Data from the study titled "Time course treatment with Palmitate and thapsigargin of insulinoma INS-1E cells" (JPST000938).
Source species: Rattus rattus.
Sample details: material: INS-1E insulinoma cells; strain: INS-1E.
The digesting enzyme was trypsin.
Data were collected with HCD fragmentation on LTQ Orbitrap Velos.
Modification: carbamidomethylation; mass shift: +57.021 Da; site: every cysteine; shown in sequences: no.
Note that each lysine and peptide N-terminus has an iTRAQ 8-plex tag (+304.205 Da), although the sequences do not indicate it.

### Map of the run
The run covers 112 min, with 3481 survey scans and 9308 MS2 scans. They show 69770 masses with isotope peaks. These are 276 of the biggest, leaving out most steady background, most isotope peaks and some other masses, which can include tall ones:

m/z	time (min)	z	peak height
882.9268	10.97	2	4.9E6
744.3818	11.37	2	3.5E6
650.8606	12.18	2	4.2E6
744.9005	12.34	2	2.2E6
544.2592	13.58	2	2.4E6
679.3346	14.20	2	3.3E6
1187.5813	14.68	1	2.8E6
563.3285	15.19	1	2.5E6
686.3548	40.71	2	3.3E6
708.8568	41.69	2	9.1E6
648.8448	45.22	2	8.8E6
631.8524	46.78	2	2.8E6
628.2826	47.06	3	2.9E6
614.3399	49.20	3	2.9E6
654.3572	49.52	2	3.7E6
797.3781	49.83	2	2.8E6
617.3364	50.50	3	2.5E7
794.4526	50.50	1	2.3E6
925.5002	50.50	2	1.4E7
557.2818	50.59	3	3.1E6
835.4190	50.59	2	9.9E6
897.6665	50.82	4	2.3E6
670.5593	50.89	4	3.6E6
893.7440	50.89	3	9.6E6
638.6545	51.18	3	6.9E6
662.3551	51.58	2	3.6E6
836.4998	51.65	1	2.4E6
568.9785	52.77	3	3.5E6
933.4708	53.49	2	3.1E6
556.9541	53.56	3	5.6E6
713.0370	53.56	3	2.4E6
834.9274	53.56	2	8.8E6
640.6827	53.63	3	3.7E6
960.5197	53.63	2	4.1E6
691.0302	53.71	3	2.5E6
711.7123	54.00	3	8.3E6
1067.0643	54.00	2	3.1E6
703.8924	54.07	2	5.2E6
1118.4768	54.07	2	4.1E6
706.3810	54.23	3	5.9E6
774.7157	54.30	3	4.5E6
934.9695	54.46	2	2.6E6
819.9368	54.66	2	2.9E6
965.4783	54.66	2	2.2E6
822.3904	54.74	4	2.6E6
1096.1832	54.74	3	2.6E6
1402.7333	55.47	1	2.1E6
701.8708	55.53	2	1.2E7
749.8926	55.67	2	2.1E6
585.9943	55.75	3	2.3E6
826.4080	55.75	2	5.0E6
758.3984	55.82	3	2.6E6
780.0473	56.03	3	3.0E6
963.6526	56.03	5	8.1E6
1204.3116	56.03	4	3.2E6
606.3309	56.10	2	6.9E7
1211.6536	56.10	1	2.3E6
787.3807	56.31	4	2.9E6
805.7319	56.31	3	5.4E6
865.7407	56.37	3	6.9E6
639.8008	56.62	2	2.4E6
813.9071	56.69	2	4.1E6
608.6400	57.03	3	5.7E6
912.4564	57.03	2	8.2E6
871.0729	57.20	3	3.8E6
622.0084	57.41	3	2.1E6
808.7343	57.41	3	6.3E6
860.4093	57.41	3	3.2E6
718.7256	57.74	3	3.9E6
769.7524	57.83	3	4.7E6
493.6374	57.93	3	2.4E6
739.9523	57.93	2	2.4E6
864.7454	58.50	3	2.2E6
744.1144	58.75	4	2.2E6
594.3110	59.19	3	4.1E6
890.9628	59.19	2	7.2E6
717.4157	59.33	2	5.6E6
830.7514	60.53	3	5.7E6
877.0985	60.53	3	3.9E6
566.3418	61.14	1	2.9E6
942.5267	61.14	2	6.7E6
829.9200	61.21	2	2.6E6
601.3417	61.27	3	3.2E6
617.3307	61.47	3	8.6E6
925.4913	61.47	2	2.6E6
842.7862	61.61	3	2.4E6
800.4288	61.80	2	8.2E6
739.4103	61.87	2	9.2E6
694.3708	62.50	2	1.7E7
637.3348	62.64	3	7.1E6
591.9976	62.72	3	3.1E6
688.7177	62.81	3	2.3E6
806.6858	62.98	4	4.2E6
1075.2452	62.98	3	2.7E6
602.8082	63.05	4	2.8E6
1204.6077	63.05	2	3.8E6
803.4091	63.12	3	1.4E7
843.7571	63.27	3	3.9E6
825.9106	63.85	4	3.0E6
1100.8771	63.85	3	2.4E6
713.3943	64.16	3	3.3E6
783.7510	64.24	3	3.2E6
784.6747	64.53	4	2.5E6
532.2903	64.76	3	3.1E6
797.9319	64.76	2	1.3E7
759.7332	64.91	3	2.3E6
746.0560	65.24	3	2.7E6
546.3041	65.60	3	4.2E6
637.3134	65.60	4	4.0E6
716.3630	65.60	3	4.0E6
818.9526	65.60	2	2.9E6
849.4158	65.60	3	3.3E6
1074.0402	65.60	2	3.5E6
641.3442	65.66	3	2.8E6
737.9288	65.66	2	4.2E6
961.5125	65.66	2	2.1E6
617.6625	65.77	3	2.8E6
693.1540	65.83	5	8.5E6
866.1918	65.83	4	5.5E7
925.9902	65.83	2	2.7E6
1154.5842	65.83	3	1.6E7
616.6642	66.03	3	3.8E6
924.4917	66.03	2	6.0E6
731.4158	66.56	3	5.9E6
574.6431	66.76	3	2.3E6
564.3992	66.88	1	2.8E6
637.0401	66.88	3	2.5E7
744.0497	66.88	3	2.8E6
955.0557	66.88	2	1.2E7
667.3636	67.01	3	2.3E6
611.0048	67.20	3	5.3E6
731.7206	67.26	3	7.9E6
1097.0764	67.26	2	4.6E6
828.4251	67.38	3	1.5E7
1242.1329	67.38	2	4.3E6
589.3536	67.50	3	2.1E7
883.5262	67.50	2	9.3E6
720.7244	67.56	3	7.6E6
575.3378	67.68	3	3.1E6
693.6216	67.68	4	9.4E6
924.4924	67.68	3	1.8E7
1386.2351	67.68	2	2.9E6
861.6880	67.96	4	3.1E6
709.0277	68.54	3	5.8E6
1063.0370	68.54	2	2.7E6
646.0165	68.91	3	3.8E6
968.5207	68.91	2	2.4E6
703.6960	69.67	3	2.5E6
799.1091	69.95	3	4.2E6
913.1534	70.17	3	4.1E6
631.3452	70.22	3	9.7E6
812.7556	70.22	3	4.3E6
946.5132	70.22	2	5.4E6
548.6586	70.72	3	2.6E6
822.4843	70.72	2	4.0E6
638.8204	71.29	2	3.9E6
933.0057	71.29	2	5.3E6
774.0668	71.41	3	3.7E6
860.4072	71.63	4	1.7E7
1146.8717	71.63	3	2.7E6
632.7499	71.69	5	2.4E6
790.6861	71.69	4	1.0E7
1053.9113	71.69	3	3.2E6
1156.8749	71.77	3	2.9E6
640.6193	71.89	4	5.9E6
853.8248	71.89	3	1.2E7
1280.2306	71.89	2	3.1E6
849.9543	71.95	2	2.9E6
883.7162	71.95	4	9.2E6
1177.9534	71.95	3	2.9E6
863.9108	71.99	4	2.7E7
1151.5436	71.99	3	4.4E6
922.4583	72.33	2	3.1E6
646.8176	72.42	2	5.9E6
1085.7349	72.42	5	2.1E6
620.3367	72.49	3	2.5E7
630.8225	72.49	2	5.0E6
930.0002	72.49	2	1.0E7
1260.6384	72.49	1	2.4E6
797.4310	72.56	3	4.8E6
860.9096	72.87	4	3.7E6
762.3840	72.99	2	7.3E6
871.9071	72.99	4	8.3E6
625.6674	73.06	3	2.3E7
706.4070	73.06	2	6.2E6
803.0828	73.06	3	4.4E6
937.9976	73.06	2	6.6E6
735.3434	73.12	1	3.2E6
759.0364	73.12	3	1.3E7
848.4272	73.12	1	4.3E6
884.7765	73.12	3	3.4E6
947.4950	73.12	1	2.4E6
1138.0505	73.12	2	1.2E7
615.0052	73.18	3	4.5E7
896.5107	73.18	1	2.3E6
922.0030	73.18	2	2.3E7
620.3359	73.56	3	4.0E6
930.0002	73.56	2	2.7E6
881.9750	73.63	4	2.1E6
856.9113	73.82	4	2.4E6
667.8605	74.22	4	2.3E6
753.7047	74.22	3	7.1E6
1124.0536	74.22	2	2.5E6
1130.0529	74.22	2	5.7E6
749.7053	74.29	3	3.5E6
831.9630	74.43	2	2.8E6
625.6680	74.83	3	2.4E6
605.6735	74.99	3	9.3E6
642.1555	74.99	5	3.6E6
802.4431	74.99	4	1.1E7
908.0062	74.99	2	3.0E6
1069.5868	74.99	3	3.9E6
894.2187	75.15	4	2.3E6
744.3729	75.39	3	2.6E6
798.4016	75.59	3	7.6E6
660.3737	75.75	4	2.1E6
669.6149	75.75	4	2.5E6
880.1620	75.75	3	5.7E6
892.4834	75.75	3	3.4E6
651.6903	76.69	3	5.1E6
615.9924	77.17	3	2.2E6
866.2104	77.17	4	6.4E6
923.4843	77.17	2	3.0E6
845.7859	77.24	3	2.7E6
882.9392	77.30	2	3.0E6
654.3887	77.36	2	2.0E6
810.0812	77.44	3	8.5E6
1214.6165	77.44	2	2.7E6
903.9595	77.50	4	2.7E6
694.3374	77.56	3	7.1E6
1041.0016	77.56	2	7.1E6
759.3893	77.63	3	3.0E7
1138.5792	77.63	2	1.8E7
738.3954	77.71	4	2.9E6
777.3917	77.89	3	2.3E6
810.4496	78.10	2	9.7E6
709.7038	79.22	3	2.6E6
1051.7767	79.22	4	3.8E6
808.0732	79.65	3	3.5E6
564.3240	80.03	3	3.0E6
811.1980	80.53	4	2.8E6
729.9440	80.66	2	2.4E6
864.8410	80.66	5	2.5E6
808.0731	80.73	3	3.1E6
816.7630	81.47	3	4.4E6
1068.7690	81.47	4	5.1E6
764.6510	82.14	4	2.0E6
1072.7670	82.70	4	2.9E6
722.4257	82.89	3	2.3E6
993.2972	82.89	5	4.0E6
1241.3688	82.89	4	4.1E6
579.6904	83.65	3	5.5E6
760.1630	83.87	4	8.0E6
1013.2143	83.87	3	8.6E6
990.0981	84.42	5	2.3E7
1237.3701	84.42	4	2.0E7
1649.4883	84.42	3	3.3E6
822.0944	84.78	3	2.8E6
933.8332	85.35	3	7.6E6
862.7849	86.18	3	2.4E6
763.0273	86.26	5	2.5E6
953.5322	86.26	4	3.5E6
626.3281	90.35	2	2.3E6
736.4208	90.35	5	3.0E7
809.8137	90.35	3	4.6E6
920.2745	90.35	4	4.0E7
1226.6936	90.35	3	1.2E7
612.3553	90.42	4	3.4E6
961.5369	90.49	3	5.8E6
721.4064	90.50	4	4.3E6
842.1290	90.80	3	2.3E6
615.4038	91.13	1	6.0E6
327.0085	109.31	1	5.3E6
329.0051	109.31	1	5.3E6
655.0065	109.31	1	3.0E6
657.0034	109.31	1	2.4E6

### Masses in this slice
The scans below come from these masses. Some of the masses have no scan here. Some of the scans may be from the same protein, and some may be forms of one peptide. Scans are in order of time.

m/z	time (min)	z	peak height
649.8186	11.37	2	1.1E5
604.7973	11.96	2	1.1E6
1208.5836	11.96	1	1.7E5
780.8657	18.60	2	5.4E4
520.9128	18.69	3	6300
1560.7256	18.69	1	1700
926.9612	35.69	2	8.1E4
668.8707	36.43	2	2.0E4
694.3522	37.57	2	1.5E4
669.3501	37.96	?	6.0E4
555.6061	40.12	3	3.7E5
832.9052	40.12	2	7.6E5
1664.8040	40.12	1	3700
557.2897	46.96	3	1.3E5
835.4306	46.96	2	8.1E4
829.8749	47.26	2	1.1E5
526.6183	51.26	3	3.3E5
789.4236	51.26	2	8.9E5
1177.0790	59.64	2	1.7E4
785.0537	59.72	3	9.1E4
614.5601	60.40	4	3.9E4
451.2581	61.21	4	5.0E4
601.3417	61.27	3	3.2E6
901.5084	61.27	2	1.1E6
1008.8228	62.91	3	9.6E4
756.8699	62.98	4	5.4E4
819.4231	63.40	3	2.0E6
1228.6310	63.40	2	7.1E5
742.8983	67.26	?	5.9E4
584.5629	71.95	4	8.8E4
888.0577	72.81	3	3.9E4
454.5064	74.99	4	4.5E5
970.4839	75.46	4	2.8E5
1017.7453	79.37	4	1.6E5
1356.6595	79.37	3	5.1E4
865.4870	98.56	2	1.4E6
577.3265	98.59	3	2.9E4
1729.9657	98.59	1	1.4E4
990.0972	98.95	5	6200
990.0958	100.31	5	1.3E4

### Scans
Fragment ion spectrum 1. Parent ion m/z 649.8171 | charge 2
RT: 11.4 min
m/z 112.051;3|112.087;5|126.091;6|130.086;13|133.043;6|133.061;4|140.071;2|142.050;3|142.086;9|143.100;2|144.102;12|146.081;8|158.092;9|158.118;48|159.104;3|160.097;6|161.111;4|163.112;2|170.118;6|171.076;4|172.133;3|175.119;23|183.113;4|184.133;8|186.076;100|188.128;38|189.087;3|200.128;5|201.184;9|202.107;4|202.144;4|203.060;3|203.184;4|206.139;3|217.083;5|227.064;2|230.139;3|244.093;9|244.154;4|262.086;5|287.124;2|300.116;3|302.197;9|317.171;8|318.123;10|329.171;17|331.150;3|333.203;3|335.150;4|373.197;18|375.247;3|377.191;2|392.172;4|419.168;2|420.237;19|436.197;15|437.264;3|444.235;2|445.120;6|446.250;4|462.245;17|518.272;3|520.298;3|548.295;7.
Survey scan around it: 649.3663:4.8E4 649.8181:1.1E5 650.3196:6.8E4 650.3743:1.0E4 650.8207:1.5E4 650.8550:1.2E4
Peptide: DQVTDTCR, fairly confident
Protein: Carbohydrate sulfotransferase 11 (Chst11, P69478, Rattus norvegicus)
Fragment assignments: [(175.119, "y1"), (420.237, "b1"), (436.197, "y3"), (318.123, "y2-NH3"), (158.092, "y1-NH3"), (548.295, "b2"), (133.043, "C(cam) immonium"), (112.087, "R-NH3 immonium"), (335.150, "y2"), (520.298, "a2"), (419.168, "y3-NH3")]

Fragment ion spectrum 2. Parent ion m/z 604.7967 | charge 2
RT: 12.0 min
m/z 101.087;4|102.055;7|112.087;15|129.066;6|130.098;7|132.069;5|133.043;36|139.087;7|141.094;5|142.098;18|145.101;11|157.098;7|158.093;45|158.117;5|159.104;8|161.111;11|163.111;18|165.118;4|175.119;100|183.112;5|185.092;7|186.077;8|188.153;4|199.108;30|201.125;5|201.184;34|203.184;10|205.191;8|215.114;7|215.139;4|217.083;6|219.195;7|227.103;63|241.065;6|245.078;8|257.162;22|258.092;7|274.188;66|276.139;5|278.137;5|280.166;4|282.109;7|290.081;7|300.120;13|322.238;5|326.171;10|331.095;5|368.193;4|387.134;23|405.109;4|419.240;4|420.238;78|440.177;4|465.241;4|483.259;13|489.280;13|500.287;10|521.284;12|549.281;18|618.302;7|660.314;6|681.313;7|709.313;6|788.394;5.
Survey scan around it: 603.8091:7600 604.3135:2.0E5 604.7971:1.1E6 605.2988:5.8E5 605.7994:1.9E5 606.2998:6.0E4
Peptide: DECPEVR, confident
Protein: Serine/threonine-protein phosphatase 2A 65 kDa regulatory subunit A beta isoform (Ppp2r1b, Q4QQT4, Rattus norvegicus)
Fragment assignments: [(175.119, "y1"), (420.238, "b1"), (274.188, "y2"), (227.103, "PE internal"), (158.093, "y1-NH3"), (133.043, "C(cam) immonium"), (199.108, "PE-CO internal"), (387.134, "ECP internal"), (257.162, "y2-NH3"), (549.281, "b2"), (112.087, "R-NH3 immonium"), (483.259, "y4-NH3"), (521.284, "a2"), (326.171, "PEV internal"), (500.287, "y4"), (102.055, "E immonium"), (290.081, "EC internal"), (258.092, "CP internal"), (681.313, "a3"), (709.313, "b3"), (660.314, "y5")]

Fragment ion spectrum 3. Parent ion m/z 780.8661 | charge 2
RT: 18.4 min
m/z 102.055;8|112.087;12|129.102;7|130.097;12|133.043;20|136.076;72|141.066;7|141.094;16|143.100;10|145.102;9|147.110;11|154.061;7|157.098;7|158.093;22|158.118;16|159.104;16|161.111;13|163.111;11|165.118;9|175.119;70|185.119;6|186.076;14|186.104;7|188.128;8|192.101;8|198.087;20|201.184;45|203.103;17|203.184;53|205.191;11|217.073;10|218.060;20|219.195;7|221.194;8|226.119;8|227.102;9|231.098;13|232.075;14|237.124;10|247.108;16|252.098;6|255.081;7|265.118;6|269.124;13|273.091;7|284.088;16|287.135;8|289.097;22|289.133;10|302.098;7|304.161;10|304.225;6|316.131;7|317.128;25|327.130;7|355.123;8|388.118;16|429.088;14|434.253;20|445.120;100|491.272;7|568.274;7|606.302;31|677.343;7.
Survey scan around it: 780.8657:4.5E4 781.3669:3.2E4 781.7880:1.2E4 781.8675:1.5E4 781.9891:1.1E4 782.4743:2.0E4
Peptide: EGDACGVYTER, confident
Protein: Insulin-like growth factor-binding protein 3 (Igfbp3, P15473, Rattus norvegicus)
Fragment assignments: [(136.076, "Y immonium"), (175.119, "y1"), (606.302, "b3"), (317.128, "CGV internal"), (289.097, "ACG internal"), (158.093, "y1-NH3"), (434.253, "b1"), (133.043, "C(cam) immonium"), (112.087, "R-NH3 immonium"), (304.161, "y2"), (287.135, "y2-NH3"), (102.055, "E immonium"), (568.274, "y4"), (491.272, "b2"), (677.343, "b4")]

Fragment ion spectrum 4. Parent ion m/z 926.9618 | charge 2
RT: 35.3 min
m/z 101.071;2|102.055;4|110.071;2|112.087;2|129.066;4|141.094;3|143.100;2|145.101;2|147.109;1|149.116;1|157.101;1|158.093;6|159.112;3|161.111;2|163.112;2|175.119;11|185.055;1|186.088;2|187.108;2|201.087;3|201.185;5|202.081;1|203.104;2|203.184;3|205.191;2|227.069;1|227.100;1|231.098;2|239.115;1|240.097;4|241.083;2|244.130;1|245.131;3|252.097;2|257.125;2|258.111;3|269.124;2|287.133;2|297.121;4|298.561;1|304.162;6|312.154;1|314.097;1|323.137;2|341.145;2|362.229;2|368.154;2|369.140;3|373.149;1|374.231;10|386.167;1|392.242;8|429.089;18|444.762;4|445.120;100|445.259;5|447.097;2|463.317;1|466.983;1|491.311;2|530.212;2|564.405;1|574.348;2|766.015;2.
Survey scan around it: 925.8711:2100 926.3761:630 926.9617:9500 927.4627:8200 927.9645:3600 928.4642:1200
Peptide: not identified

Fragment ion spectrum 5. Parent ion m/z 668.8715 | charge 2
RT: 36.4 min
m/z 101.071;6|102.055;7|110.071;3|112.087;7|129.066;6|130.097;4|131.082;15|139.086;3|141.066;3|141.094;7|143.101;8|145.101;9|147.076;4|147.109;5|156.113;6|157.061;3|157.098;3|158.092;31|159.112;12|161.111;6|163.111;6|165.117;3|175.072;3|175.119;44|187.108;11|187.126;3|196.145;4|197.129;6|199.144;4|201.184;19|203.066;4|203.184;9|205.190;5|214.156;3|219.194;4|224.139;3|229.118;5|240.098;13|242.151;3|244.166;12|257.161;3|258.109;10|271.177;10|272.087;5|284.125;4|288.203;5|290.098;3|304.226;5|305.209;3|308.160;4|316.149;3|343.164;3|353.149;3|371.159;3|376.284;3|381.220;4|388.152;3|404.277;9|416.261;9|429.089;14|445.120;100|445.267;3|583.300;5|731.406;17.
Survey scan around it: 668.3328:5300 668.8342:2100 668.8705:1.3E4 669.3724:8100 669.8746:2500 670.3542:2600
Peptide: VSDSVEQLR, confident
Protein: Mitochondrial import receptor subunit TOM34 (Tomm34, Q3KRD5, Rattus norvegicus)
Fragment assignments: [(175.119, "y1"), (158.092, "y1-NH3"), (731.406, "y6"), (271.177, "y2-NH3"), (404.277, "b1"), (416.261, "y3"), (112.087, "R-NH3 immonium"), (102.055, "E immonium"), (101.071, "Q immonium"), (272.087, "SDS-H2O internal"), (288.203, "y2"), (316.149, "SVE internal"), (305.209, "cleaved tag"), (290.098, "SDS internal"), (376.284, "a1")]

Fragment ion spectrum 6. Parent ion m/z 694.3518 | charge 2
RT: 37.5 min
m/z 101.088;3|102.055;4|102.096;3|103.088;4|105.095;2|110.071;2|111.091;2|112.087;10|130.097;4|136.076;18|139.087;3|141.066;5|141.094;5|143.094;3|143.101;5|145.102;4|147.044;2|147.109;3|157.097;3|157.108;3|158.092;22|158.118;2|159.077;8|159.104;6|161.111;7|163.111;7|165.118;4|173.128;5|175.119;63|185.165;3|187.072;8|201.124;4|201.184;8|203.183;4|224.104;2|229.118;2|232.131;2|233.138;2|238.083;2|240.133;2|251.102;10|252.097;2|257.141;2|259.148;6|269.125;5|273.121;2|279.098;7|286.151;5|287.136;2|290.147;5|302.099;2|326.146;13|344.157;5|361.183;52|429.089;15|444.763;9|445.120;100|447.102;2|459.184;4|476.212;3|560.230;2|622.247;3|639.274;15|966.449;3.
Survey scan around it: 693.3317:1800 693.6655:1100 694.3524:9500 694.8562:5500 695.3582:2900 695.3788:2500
Peptide: unidentified

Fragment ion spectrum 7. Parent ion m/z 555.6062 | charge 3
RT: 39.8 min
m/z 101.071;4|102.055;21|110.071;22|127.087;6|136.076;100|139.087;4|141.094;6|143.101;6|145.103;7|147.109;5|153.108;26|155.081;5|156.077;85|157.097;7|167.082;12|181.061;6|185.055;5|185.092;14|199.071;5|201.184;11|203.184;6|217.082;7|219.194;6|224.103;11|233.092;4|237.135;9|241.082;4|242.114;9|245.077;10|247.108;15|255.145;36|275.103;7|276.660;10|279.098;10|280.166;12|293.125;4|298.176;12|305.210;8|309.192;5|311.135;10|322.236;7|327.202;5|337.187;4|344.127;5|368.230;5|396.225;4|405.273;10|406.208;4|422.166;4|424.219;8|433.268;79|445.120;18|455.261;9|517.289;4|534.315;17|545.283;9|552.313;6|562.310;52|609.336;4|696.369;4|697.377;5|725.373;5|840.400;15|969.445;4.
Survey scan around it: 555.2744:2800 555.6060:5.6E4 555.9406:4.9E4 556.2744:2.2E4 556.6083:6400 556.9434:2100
Peptide: QEYDESGPSIVH, confident
Protein: Actin, cytoplasmic 2 (Actg1, P63259, Rattus norvegicus) (or a close relative)
Fragment assignments: [(136.076, "Y immonium"), (156.077, "y1"), (433.268, "b1"), (562.310, "b2"), (255.145, "y2"), (110.071, "H immonium"), (102.055, "E immonium"), (534.315, "a2"), (840.400, "b4"), (185.092, "PS internal"), (298.176, "PSI internal"), (167.082, "PS-H2O internal"), (280.166, "PSI-H2O internal"), (224.103, "SGP-H2O internal"), (245.077, "DE internal"), (279.098, "YD internal"), (405.273, "a1"), (276.660, "y5 2+"), (455.261, "y4"), (237.135, "y2-H2O"), (242.114, "SGP internal"), (545.283, "b2-NH3"), (305.210, "cleaved tag"), (157.097, "PS-CO internal"), (217.082, "ES internal"), (552.313, "y5"), (127.087, "GP-CO internal"), (725.373, "b3"), (697.377, "a3"), (155.081, "GP internal"), (199.071, "ES-H2O internal"), (368.230, "y3"), (101.071, "Q immonium"), (969.445, "b5"), (696.369, "y7"), (609.336, "y6")]

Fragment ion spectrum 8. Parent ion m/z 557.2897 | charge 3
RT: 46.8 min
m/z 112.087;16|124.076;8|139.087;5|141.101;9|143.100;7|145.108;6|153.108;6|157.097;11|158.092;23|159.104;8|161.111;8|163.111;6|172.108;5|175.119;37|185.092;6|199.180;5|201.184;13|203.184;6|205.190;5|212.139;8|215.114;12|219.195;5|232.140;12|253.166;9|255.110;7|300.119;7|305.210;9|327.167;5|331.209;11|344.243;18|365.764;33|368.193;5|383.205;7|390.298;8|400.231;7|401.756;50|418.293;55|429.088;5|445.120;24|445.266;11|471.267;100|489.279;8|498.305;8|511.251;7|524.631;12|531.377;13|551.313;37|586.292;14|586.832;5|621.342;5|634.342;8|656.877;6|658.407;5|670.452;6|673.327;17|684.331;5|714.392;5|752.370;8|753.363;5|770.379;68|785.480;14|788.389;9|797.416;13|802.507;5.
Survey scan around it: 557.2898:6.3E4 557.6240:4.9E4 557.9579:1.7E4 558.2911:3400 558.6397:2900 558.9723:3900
Peptide: LLRDPSDAS(ph)VGR, confident
Protein: Secretogranin-1 (Chgb, O35314, Rattus norvegicus)
Fragment assignments: [(471.267, "y5-H3PO4"), (770.379, "y8-H3PO4"), (418.293, "b1"), (401.756, "b4 2+"), (551.313, "b7 2+"), (175.119, "y1"), (158.092, "y1-NH3"), (344.243, "b3 2+"), (673.327, "y7-H3PO4"), (112.087, "R-NH3 immonium"), (586.292, "y6-H3PO4"), (785.480, "b4-NH3"), (531.377, "b2"), (524.631, "p-H3PO4 3+"), (215.114, "y2-NH3"), (232.140, "y2"), (331.209, "y3"), (157.097, "VG internal"), (305.210, "cleaved tag"), (390.298, "a1"), (300.119, "DPS internal"), (400.231, "y4-H3PO4"), (670.452, "b3-NH3"), (185.092, "PS internal"), (621.342, "b9-H3PO4 2+"), (802.507, "b4"), (586.832, "b8 2+")]

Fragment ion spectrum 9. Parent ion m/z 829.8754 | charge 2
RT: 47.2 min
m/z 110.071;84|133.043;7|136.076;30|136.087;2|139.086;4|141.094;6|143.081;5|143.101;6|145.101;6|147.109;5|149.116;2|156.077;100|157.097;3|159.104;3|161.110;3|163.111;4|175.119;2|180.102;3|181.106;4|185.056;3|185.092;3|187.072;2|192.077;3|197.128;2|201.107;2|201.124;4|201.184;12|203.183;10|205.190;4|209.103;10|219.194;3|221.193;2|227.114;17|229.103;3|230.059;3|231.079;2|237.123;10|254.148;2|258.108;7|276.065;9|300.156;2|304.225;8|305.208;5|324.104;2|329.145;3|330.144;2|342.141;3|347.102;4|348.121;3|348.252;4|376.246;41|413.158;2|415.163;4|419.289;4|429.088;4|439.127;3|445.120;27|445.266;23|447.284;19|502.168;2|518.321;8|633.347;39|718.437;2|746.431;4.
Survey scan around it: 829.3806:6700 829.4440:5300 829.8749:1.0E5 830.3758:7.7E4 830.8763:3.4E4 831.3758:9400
Peptide: no confident match

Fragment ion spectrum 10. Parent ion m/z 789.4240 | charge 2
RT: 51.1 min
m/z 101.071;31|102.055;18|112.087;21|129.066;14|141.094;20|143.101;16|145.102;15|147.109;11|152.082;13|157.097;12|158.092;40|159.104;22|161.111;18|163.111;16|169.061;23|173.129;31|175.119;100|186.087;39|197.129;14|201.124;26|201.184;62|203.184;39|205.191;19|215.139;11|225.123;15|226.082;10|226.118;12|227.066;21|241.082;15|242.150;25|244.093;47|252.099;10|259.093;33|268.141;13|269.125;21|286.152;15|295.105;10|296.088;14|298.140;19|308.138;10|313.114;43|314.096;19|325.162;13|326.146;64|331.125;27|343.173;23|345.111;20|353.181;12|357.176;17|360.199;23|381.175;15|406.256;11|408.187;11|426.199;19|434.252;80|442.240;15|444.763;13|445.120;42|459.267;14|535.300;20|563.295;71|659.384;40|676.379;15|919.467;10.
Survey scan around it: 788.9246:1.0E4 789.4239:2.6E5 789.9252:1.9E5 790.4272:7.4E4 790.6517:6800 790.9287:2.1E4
Peptide: EEIQDSLVGQR, confident
Protein: Serine/threonine-protein kinase MARK2 (Mark2, O08679, Rattus norvegicus)
Fragment assignments: [(175.119, "y1"), (434.252, "b1"), (563.295, "b2"), (313.114, "QDS-H2O internal"), (158.092, "y1-NH3"), (659.384, "y6"), (101.071, "Q immonium"), (331.125, "QDS internal"), (343.173, "y3-NH3"), (360.199, "y3"), (112.087, "R-NH3 immonium"), (535.300, "a2"), (102.055, "E immonium"), (357.176, "IQD internal"), (676.379, "b3"), (286.152, "y2-NH3"), (442.240, "y4-NH3"), (459.267, "y4"), (406.256, "a1"), (919.467, "b5")]

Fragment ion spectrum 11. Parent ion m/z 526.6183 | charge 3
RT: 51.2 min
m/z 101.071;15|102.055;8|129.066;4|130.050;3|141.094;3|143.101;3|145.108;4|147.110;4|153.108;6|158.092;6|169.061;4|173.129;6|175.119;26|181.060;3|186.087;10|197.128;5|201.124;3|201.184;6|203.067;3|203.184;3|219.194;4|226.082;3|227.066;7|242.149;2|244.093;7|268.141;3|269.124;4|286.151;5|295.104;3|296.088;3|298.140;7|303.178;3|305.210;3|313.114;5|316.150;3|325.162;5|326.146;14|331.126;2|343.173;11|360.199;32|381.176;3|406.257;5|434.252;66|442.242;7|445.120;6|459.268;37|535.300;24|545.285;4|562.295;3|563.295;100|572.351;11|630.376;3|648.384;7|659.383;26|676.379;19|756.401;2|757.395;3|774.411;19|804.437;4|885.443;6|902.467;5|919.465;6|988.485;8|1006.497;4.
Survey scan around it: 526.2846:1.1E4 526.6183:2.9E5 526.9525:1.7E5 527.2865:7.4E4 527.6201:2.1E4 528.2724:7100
The same neutral mass as scan 10, in a different charge state and at about the same time. Shared peaks include that scan's b1, b2, b3, b5, y1, y3, y4 and y6.
Peptide: EEIQDSLVGQR, confident
Protein: Serine/threonine-protein kinase MARK2 (Mark2, O08679, Rattus norvegicus)
Fragment assignments: [(563.295, "b2"), (434.252, "b1"), (459.268, "y4"), (360.199, "y3"), (175.119, "y1"), (659.383, "y6"), (535.300, "a2"), (676.379, "b3"), (774.411, "y7"), (101.071, "Q immonium"), (572.351, "y5"), (343.173, "y3-NH3"), (186.087, "GQ internal"), (988.485, "b6-H2O"), (102.055, "E immonium"), (648.384, "a3"), (442.242, "y4-NH3"), (244.093, "QD internal"), (298.140, "DSL-H2O internal"), (158.092, "y1-NH3"), (919.465, "b5"), (173.129, "SL-CO internal"), (885.443, "y8-NH3"), (313.114, "QDS-H2O internal"), (902.467, "y8"), (286.151, "y2-NH3"), (406.257, "a1"), (804.437, "b4"), (545.285, "b2-H2O"), (1006.497, "b6"), (305.210, "cleaved tag"), (201.124, "SL internal"), (203.067, "DS internal"), (303.178, "y2"), (316.150, "DSL internal"), (242.149, "IQ internal"), (331.126, "QDS internal"), (756.401, "y7-H2O")]

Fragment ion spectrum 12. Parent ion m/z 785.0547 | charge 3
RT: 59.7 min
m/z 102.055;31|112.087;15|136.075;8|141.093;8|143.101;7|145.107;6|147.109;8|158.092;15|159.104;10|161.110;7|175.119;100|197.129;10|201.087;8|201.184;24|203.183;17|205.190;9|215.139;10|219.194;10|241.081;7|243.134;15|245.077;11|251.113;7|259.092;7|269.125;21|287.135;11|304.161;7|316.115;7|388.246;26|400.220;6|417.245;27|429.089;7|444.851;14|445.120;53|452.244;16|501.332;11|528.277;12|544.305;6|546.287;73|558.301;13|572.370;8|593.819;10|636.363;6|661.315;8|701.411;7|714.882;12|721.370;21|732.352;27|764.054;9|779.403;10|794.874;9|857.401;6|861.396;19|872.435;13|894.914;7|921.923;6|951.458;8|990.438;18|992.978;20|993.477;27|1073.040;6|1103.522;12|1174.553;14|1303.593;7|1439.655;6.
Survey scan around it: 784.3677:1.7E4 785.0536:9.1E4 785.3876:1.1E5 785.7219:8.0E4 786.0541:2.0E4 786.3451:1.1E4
Peptide: M(ox)LAEREEALEEADELER, confident
Protein: Nucleolar protein 12 (Nol12, Q5D1Z3, Rattus norvegicus)
Fragment assignments: [(175.119, "y1"), (546.287, "y4"), (102.055, "E immonium"), (417.245, "y3"), (732.352, "y6"), (861.396, "y7"), (990.438, "y8"), (452.244, "b1"), (243.134, "LE internal"), (158.092, "y1-NH3"), (112.087, "R-NH3 immonium"), (1174.553, "y10"), (528.277, "y4-H2O"), (1103.522, "y9"), (501.332, "b2-CH4SO"), (287.135, "y2-NH3"), (245.077, "DE internal"), (215.139, "LE-CO internal"), (794.874, "y13 2+"), (572.370, "b3-CH4SO"), (951.458, "y16 2+"), (661.315, "y5"), (201.087, "AE internal"), (1303.593, "y11"), (304.161, "y2"), (701.411, "b4-CH4SO"), (259.092, "EE internal"), (316.115, "EAD internal"), (894.914, "y15 2+"), (241.081, "EE-H2O internal"), (400.220, "y3-NH3"), (636.363, "b3")]

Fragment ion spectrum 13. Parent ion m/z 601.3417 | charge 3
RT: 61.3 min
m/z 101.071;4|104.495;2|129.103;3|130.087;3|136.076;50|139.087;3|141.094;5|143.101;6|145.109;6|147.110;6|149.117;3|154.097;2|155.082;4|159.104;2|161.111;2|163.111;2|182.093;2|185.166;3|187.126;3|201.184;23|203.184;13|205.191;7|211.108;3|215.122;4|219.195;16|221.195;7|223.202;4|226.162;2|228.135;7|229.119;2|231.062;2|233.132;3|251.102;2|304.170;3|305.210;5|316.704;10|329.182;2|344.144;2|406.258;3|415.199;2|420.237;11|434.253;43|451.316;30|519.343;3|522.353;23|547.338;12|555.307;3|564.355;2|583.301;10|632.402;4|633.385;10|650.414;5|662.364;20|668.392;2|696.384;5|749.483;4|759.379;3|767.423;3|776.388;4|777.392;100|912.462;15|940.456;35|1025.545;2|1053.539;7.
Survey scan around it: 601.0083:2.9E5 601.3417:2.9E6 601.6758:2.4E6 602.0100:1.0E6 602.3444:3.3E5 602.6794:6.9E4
Peptide: EIDDYIVQAK, confident
Protein: Receptor accessory protein 3 (Reep3, A0A8I5ZZG2, Rattus norvegicus)
Fragment assignments: [(777.392, "b4"), (136.076, "Y immonium"), (434.253, "b1"), (940.456, "b5"), (451.316, "y1"), (522.353, "y2"), (662.364, "b3"), (912.462, "a5"), (547.338, "b2"), (633.385, "y3-NH3"), (228.135, "VQ internal"), (1053.539, "b6"), (305.210, "cleaved tag"), (650.414, "y3"), (101.071, "Q immonium"), (749.483, "y4"), (632.402, "y3-H2O"), (406.258, "a1"), (759.379, "b4-H2O"), (519.343, "a2"), (344.144, "IDD internal"), (1025.545, "a6"), (231.062, "DD internal"), (229.119, "ID internal"), (226.162, "y1 2+")]

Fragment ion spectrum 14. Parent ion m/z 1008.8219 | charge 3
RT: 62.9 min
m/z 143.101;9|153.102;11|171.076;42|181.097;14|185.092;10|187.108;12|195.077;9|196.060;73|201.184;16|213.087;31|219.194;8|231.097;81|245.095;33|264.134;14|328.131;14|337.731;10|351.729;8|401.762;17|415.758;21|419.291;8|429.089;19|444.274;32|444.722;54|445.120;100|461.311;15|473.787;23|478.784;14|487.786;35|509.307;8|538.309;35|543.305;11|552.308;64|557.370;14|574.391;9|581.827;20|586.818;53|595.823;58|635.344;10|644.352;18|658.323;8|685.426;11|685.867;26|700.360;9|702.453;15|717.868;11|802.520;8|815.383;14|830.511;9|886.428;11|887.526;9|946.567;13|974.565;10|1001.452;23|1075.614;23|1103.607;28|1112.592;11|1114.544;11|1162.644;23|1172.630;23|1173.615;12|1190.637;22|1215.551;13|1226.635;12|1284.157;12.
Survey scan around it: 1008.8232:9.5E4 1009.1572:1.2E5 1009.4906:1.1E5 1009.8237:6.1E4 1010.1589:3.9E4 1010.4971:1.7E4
Peptide: RLQQGSESPM(ox)M(ox)IGELRSDLDDVDP, fairly confident
Protein: ubiquitinyl hydrolase 1 (Usp24, A0A8I6A2B7, Rattus norvegicus)
Fragment assignments: [(231.097, "y2"), (552.308, "b7 2+"), (595.823, "b8 2+"), (586.818, "b8-H2O 2+"), (487.786, "b6 2+"), (245.095, "PM(ox) internal"), (444.274, "b5 2+"), (213.087, "y2-H2O"), (1103.607, "b7"), (1162.644, "a8"), (1172.630, "b8-H2O"), (1075.614, "a7"), (1190.637, "b8"), (415.758, "b4 2+"), (644.352, "b9 2+"), (702.453, "b3"), (461.311, "b1"), (478.784, "b6-H2O 2+"), (557.370, "b2-NH3"), (946.567, "a6"), (1173.615, "b8-NH3"), (543.305, "b7-H2O 2+"), (685.426, "b3-NH3"), (717.868, "b10 2+"), (185.092, "SP internal"), (974.565, "b6"), (635.344, "b9-H2O 2+"), (830.511, "b4"), (887.526, "b5"), (574.391, "b2"), (802.520, "a4"), (351.729, "b3 2+")]

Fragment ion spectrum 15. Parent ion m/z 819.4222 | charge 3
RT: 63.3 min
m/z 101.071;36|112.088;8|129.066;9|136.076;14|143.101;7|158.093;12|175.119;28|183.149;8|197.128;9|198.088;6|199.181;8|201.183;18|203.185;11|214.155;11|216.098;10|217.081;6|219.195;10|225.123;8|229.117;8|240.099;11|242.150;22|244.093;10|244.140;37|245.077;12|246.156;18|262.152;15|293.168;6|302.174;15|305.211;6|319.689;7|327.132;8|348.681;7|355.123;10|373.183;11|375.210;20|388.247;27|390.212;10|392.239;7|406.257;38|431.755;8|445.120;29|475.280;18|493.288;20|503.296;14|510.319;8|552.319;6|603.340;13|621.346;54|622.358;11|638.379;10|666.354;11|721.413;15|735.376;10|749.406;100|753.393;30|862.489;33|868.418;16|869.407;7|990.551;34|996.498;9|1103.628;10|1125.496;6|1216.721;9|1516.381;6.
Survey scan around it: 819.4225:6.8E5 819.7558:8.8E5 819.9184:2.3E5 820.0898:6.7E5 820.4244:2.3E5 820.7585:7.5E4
Peptide: TSQQLQLIDEQDSYIQSR, confident
Protein: Syntaxin-5 (Stx5, Q08851, Rattus norvegicus)
Fragment assignments: [(749.406, "b4"), (621.346, "b3"), (406.257, "b1"), (244.140, "y2-H2O"), (101.071, "Q immonium"), (990.551, "b6"), (862.489, "b5"), (753.393, "y6"), (175.119, "y1"), (242.150, "QL internal"), (493.288, "b2"), (475.280, "b2-H2O"), (868.418, "y7"), (262.152, "y2"), (721.413, "a4"), (136.076, "Y immonium"), (503.296, "y4"), (603.340, "b3-H2O"), (245.077, "DE internal"), (158.093, "y1-NH3"), (622.358, "b3 isotope"), (666.354, "y5"), (214.155, "QL-CO internal"), (373.183, "y3-NH3"), (244.093, "QD internal"), (390.212, "y3"), (216.098, "SQ internal"), (735.376, "y6-H2O"), (1103.628, "b7"), (1216.721, "b8"), (996.498, "y8"), (229.117, "ID internal"), (112.088, "R-NH3 immonium"), (869.407, "y7 isotope"), (305.211, "cleaved tag"), (198.088, "SQ-H2O internal"), (217.081, "DE-CO internal"), (1125.496, "y9")]

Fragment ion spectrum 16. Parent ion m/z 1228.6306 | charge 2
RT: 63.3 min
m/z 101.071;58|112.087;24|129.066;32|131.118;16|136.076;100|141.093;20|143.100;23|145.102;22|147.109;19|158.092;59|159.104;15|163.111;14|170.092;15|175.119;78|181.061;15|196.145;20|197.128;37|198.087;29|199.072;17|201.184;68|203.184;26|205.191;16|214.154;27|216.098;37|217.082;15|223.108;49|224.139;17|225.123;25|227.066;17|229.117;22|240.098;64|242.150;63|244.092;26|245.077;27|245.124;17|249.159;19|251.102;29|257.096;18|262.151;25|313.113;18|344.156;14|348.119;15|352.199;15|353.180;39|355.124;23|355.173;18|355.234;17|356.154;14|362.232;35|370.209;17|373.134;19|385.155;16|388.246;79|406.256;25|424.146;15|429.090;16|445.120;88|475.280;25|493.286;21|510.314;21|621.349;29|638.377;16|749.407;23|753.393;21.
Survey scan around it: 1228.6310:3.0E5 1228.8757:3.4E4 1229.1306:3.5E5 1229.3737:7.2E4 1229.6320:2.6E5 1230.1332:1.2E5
The same neutral mass as scan 15, at another charge and at about the same time. Recurring here: scan 15's b1, b2, b3, b4, y1, y2 and y6.
Peptide: TSQQLQLIDEQDSYIQSR, fairly confident
Protein: Syntaxin-5 (Stx5, Q08851, Rattus norvegicus)
Fragment assignments: [(136.076, "Y immonium"), (175.119, "y1"), (158.092, "y1-NH3"), (101.071, "Q immonium"), (621.349, "b3"), (262.151, "y2"), (406.256, "b1"), (475.280, "b2-H2O"), (112.087, "R-NH3 immonium"), (749.407, "b4"), (355.124, "DEQ-H2O internal"), (753.393, "y6"), (493.286, "b2"), (373.134, "DEQ internal"), (370.209, "QQL internal"), (355.234, "LQL internal"), (245.124, "y2-NH3"), (344.156, "SQQ internal")]

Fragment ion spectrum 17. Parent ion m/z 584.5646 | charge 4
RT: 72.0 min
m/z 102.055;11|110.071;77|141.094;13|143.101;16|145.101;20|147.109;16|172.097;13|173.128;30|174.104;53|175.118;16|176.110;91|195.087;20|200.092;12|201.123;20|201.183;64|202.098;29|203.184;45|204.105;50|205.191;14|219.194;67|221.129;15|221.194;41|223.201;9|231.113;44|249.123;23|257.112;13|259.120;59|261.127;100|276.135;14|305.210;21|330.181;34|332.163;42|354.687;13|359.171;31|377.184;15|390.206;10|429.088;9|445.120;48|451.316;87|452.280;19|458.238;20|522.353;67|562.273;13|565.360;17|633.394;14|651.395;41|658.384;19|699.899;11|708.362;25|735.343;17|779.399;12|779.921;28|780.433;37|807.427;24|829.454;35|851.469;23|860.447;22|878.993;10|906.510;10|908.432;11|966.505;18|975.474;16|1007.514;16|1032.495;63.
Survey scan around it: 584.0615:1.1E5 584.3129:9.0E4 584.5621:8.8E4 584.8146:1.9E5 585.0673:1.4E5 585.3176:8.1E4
Peptide: no peptide assigned

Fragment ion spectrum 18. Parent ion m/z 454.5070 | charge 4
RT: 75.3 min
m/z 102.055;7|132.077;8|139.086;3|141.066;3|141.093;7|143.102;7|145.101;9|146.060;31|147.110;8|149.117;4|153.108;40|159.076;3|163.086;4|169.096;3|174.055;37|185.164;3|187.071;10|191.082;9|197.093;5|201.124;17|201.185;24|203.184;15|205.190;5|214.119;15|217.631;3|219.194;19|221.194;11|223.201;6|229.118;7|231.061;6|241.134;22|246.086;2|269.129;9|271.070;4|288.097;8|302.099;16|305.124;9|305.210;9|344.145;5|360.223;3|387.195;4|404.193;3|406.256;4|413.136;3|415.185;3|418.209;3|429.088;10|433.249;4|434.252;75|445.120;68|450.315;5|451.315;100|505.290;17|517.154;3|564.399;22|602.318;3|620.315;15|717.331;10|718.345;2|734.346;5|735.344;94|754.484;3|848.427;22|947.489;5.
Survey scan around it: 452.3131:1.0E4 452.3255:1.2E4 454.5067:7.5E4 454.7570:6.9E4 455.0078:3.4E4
Peptide: unidentified

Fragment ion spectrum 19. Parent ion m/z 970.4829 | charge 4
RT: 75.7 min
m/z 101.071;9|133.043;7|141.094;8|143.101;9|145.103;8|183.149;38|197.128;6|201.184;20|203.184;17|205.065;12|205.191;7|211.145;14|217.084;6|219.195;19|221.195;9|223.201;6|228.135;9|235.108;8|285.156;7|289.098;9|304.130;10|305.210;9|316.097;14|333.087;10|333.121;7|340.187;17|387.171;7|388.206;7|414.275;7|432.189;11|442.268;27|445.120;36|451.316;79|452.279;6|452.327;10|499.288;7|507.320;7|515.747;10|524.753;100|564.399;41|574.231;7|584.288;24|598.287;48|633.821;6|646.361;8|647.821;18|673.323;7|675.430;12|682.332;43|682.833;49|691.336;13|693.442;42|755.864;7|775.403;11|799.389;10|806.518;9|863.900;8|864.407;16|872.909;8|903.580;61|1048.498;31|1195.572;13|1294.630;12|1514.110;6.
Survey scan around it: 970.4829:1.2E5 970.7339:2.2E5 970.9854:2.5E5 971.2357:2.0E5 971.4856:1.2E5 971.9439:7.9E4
Peptide: HGFETGDFVSFSEVQGM(ox)VQLN(deam)GCQPIEIK, leaning
Protein: Ubiquitin-like modifier-activating enzyme 1 (Uba1, Q5U300, Rattus norvegicus), if the peptide is right
Fragment assignments: [(524.753, "b7 2+"), (451.316, "y1"), (903.580, "y5"), (682.833, "b10-H2O 2+ isotope"), (598.287, "b8 2+"), (682.332, "b10-H2O 2+"), (693.442, "y3"), (564.399, "y2"), (183.149, "PI-CO internal"), (1048.498, "b7"), (442.268, "b1"), (647.821, "b9 2+"), (340.187, "PIE internal"), (864.407, "b13-H2O 2+ isotope"), (211.145, "PI internal"), (1195.572, "b8"), (691.336, "b10 2+"), (675.430, "y3-H2O"), (205.065, "GM(ox) internal"), (1294.630, "b9"), (775.403, "b4"), (432.189, "VQGM(ox) internal"), (799.389, "b12-H2O 2+"), (304.130, "GM(ox)V internal"), (333.087, "N(deam)GC internal"), (452.327, "y1 isotope"), (515.747, "b7-H2O 2+"), (305.210, "cleaved tag"), (228.135, "VQ internal"), (806.518, "y4"), (101.071, "Q immonium"), (289.098, "CQ internal"), (863.900, "b13-H2O 2+"), (646.361, "b3"), (235.108, "SF internal"), (872.909, "b13 2+"), (414.275, "a1"), (285.156, "VQG internal"), (133.043, "C(cam) immonium"), (499.288, "b2"), (507.320, "y6-H2O 2+"), (388.206, "b4 2+"), (333.121, "QGM(ox) internal"), (755.864, "b11-H2O 2+"), (217.084, "SE internal")]

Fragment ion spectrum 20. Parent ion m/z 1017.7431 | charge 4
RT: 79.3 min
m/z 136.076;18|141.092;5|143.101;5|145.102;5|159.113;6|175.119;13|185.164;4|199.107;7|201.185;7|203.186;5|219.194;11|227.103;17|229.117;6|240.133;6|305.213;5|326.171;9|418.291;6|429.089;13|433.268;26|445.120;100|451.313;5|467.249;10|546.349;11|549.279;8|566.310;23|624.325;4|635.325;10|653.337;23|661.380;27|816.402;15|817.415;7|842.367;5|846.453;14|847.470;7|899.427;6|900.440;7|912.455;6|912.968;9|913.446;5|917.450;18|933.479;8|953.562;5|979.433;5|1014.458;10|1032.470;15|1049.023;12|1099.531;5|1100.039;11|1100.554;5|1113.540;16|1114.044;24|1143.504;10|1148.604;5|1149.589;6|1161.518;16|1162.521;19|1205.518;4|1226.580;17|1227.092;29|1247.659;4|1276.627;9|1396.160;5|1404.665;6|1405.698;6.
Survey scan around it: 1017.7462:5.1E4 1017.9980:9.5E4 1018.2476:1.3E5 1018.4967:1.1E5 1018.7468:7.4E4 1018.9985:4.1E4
Peptide: QLDGQSSQVYEAGRLCEPEVLGSVEDTYSPFFR, confident
Protein: Zinc finger CCCH domain-containing protein 14 (Zc3h14, Q7TMD5, Rattus norvegicus)
Fragment assignments: [(1227.092, "b19 2+ isotope"), (661.380, "b3"), (433.268, "b1"), (1114.044, "y19-H2O 2+"), (653.337, "y5"), (566.310, "y4"), (1162.521, "y9 isotope"), (136.076, "Y immonium"), (917.450, "y7"), (227.103, "EP internal"), (1226.580, "b19 2+"), (1113.540, "b17 2+"), (1161.518, "y9"), (1032.470, "y8"), (816.402, "y6"), (846.453, "b5"), (175.119, "y1"), (1049.023, "b16 2+"), (546.349, "b2"), (1014.458, "y8-H2O"), (1143.504, "y9-H2O"), (635.325, "y5-H2O"), (912.968, "y16-H2O 2+"), (326.171, "PEV internal"), (549.279, "y4-NH3"), (933.479, "b6"), (817.415, "y6 isotope"), (199.107, "EP-CO internal"), (900.440, "y7-NH3"), (847.470, "b5 isotope"), (899.427, "y7-H2O"), (912.455, "b14 2+"), (229.117, "LD internal"), (1404.665, "y12"), (1149.589, "b8 isotope"), (1396.160, "b23-NH3 2+"), (305.213, "cleaved tag"), (913.446, "y16-NH3 2+"), (1148.604, "b8"), (1247.659, "b9")]

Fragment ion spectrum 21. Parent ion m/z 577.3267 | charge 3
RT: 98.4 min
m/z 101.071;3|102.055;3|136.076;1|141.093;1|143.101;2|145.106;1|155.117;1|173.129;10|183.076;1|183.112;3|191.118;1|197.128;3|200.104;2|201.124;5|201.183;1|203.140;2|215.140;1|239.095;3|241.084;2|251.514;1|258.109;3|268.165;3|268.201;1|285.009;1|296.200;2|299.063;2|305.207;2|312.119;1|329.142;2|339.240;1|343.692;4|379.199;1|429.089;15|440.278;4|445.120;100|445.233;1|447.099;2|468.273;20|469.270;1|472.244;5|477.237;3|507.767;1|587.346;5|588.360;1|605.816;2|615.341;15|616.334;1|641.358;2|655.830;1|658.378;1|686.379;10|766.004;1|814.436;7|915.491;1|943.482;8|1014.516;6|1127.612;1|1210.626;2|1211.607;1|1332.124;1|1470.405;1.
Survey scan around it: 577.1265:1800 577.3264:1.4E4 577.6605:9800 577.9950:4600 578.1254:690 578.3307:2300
Peptide: YFAQEALTVLSLA, confident
Protein: a variant or close relative of Serine/threonine-protein phosphatase 2A 65 kDa regulatory subunit A beta isoform (Ppp2r1b, Q4QQT4, Rattus norvegicus)
Fragment assignments: [(468.273, "b1"), (615.341, "b2"), (686.379, "b3"), (943.482, "b5"), (814.436, "b4"), (1014.516, "b6"), (587.346, "a2"), (440.278, "a1"), (102.055, "E immonium"), (101.071, "Q immonium"), (1210.626, "b8-H2O"), (203.140, "y2"), (305.207, "cleaved tag"), (329.142, "AQE internal"), (1127.612, "b7"), (616.334, "b2 isotope"), (136.076, "Y immonium"), (915.491, "a5"), (1211.607, "b8-NH3"), (469.270, "b1 isotope"), (658.378, "a3")]

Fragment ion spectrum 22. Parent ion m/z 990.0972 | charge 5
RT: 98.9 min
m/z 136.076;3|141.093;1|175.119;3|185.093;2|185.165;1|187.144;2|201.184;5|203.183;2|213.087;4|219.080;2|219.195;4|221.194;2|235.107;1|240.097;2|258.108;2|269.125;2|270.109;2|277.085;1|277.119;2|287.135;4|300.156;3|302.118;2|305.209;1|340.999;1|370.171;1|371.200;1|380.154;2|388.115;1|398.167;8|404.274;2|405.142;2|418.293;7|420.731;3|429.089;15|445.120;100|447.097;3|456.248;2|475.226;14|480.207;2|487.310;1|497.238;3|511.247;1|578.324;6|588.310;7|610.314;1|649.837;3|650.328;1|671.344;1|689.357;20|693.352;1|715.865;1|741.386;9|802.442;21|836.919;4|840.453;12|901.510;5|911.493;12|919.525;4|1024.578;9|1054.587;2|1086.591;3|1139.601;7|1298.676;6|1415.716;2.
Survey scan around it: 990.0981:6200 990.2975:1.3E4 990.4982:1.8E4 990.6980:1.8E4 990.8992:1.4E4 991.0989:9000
Peptide: LCYVALDFEQEM(ox)ATAASSSSLEKSYELPDGQVITIGNER, fairly confident
Protein: Actin, cytoplasmic 2 (Actg1, P63259, Rattus norvegicus) (or a close relative)
Fragment assignments: [(802.442, "y7"), (689.357, "y6"), (475.226, "y4"), (911.493, "b5"), (840.453, "b4"), (1024.578, "b6"), (741.386, "b3"), (398.167, "PDGQ internal"), (1139.601, "b7"), (418.293, "b1"), (588.310, "y5"), (578.324, "b2"), (1298.676, "y12"), (901.510, "y8"), (287.135, "y2-NH3"), (213.087, "PD internal"), (175.119, "y1"), (1086.591, "y10"), (497.238, "PDGQV internal"), (300.156, "ALD internal"), (136.076, "Y immonium"), (649.837, "y12 2+"), (270.109, "PDG internal"), (240.097, "EQ-H2O internal"), (277.119, "FE internal"), (1415.716, "b9"), (258.108, "EQ internal"), (405.142, "QEM(ox) internal"), (219.080, "M(ox)A internal"), (185.093, "PD-CO internal"), (277.085, "EM(ox) internal"), (650.328, "y12 2+ isotope"), (305.209, "cleaved tag"), (671.344, "y6-H2O"), (610.314, "PDGQVI internal")]

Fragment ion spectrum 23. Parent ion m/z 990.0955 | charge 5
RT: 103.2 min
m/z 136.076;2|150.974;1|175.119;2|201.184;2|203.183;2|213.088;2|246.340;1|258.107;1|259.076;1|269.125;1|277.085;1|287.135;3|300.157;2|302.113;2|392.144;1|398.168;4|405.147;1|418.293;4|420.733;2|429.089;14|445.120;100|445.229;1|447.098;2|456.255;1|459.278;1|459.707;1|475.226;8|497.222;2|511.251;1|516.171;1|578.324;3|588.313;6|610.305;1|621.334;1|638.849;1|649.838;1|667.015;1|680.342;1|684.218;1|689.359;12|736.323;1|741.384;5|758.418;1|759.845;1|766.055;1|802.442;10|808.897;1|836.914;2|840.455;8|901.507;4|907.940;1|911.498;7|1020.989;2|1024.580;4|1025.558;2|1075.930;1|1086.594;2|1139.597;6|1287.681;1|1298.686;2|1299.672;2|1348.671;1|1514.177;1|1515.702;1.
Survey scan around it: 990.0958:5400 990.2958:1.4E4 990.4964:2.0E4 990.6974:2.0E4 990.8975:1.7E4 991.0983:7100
Same precursor as scan 22, but 4 min later. The peaks in common include that scan's y4, y5, y6, y7, y8, y10, y12 and y12 2+.
Peptide: LCYVALDFEQEM(ox)ATAASSSSLEKSYELPDGQVITIGNER, fairly confident
Protein: Actin, cytoplasmic 2 (Actg1, P63259, Rattus norvegicus) (or a close relative)
Fragment assignments: [(689.359, "y6"), (802.442, "y7"), (840.455, "b4"), (475.226, "y4"), (911.498, "b5"), (1139.597, "b7"), (588.313, "y5"), (741.384, "b3"), (1024.580, "b6"), (398.168, "PDGQ internal"), (418.293, "b1"), (901.507, "y8"), (287.135, "y2-NH3"), (578.324, "b2"), (136.076, "Y immonium"), (175.119, "y1"), (1298.686, "y12"), (1299.672, "y12 isotope"), (1086.594, "y10"), (300.157, "ALD internal"), (405.147, "QEM(ox) internal"), (649.838, "y12 2+"), (392.144, "DFE internal")]

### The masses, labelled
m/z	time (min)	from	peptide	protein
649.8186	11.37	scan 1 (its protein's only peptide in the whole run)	DQVTDTCR	Chst11 (rests on one peptide)
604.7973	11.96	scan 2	DECPEVR	Ppp2r1b
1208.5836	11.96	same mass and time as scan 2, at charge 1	DECPEVR	Ppp2r1b
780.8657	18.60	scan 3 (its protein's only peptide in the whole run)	EGDACGVYTER	Igfbp3 (rests on one peptide)
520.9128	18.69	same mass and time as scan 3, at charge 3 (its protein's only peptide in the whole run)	EGDACGVYTER	Igfbp3 (rests on one peptide)
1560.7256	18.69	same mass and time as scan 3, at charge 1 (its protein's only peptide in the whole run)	EGDACGVYTER	Igfbp3 (rests on one peptide)
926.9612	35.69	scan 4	no label	-
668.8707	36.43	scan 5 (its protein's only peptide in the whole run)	VSDSVEQLR	Tomm34 (rests on one peptide)
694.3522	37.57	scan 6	no label	-
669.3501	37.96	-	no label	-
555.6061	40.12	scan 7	QEYDESGPSIVH	Actg1 (or a close relative)
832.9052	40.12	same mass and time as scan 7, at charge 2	QEYDESGPSIVH	Actg1 (or a close relative)
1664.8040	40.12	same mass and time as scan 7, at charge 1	QEYDESGPSIVH	Actg1 (or a close relative)
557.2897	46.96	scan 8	LLRDPSDAS(ph)VGR	Chgb
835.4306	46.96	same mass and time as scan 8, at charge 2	LLRDPSDAS(ph)VGR	Chgb
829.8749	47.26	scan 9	no label	-
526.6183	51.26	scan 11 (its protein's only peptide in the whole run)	EEIQDSLVGQR	Mark2 (rests on one peptide)
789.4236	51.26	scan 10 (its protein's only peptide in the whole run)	EEIQDSLVGQR	Mark2 (rests on one peptide)
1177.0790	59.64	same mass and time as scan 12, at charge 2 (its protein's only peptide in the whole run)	M(ox)LAEREEALEEADELER	Nol12 (rests on one peptide)
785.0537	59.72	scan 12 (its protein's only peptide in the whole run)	M(ox)LAEREEALEEADELER	Nol12 (rests on one peptide)
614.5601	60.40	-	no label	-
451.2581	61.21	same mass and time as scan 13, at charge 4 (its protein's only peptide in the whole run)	EIDDYIVQAK	Reep3 (rests on one peptide)
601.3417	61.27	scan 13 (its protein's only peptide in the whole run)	EIDDYIVQAK	Reep3 (rests on one peptide)
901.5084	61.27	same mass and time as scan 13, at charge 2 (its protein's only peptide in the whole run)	EIDDYIVQAK	Reep3 (rests on one peptide)
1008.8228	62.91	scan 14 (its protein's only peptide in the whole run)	RLQQGSESPM(ox)M(ox)IGELRSDLDDVDP	Usp24 (rests on one peptide)
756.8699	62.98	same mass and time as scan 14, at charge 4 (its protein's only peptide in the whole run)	RLQQGSESPM(ox)M(ox)IGELRSDLDDVDP	Usp24 (rests on one peptide)
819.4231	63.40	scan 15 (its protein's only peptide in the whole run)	TSQQLQLIDEQDSYIQSR	Stx5 (rests on one peptide)
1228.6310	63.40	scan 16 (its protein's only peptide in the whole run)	TSQQLQLIDEQDSYIQSR	Stx5 (rests on one peptide)
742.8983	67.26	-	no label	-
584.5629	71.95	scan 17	no label	-
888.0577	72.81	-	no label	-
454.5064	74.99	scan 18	no label	-
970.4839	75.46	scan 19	HGFETGDFVSFSEVQGM(ox)VQLN(deam)GCQPIEIK (uncertain)	Uba1, if the peptide is right
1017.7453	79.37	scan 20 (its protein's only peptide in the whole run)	QLDGQSSQVYEAGRLCEPEVLGSVEDTYSPFFR	Zc3h14 (rests on one peptide)
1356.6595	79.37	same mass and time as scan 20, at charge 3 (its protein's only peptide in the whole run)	QLDGQSSQVYEAGRLCEPEVLGSVEDTYSPFFR	Zc3h14 (rests on one peptide)
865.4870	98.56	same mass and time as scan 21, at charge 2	YFAQEALTVLSLA	a variant or close relative of Ppp2r1b
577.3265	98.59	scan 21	YFAQEALTVLSLA	a variant or close relative of Ppp2r1b
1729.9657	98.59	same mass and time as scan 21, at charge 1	YFAQEALTVLSLA	a variant or close relative of Ppp2r1b
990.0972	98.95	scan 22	LCYVALDFEQEM(ox)ATAASSSSLEKSYELPDGQVITIGNER	Actg1 (or a close relative)
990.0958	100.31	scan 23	LCYVALDFEQEM(ox)ATAASSSSLEKSYELPDGQVITIGNER	Actg1 (or a close relative)

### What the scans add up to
- Scans 2 and 21: 2 peptides of Serine/threonine-protein phosphatase 2A 65 kDa regulatory subunit A beta isoform (Ppp2r1b, Q4QQT4, Rattus norvegicus) or of its close relatives.
- Scans 7, 22 and 23: 2 peptides of Actin, cytoplasmic 2 (Actg1, P63259, Rattus norvegicus). These scans cover residues 216-254 and 360-371 of its 375 residues. Each could also come from a close relative.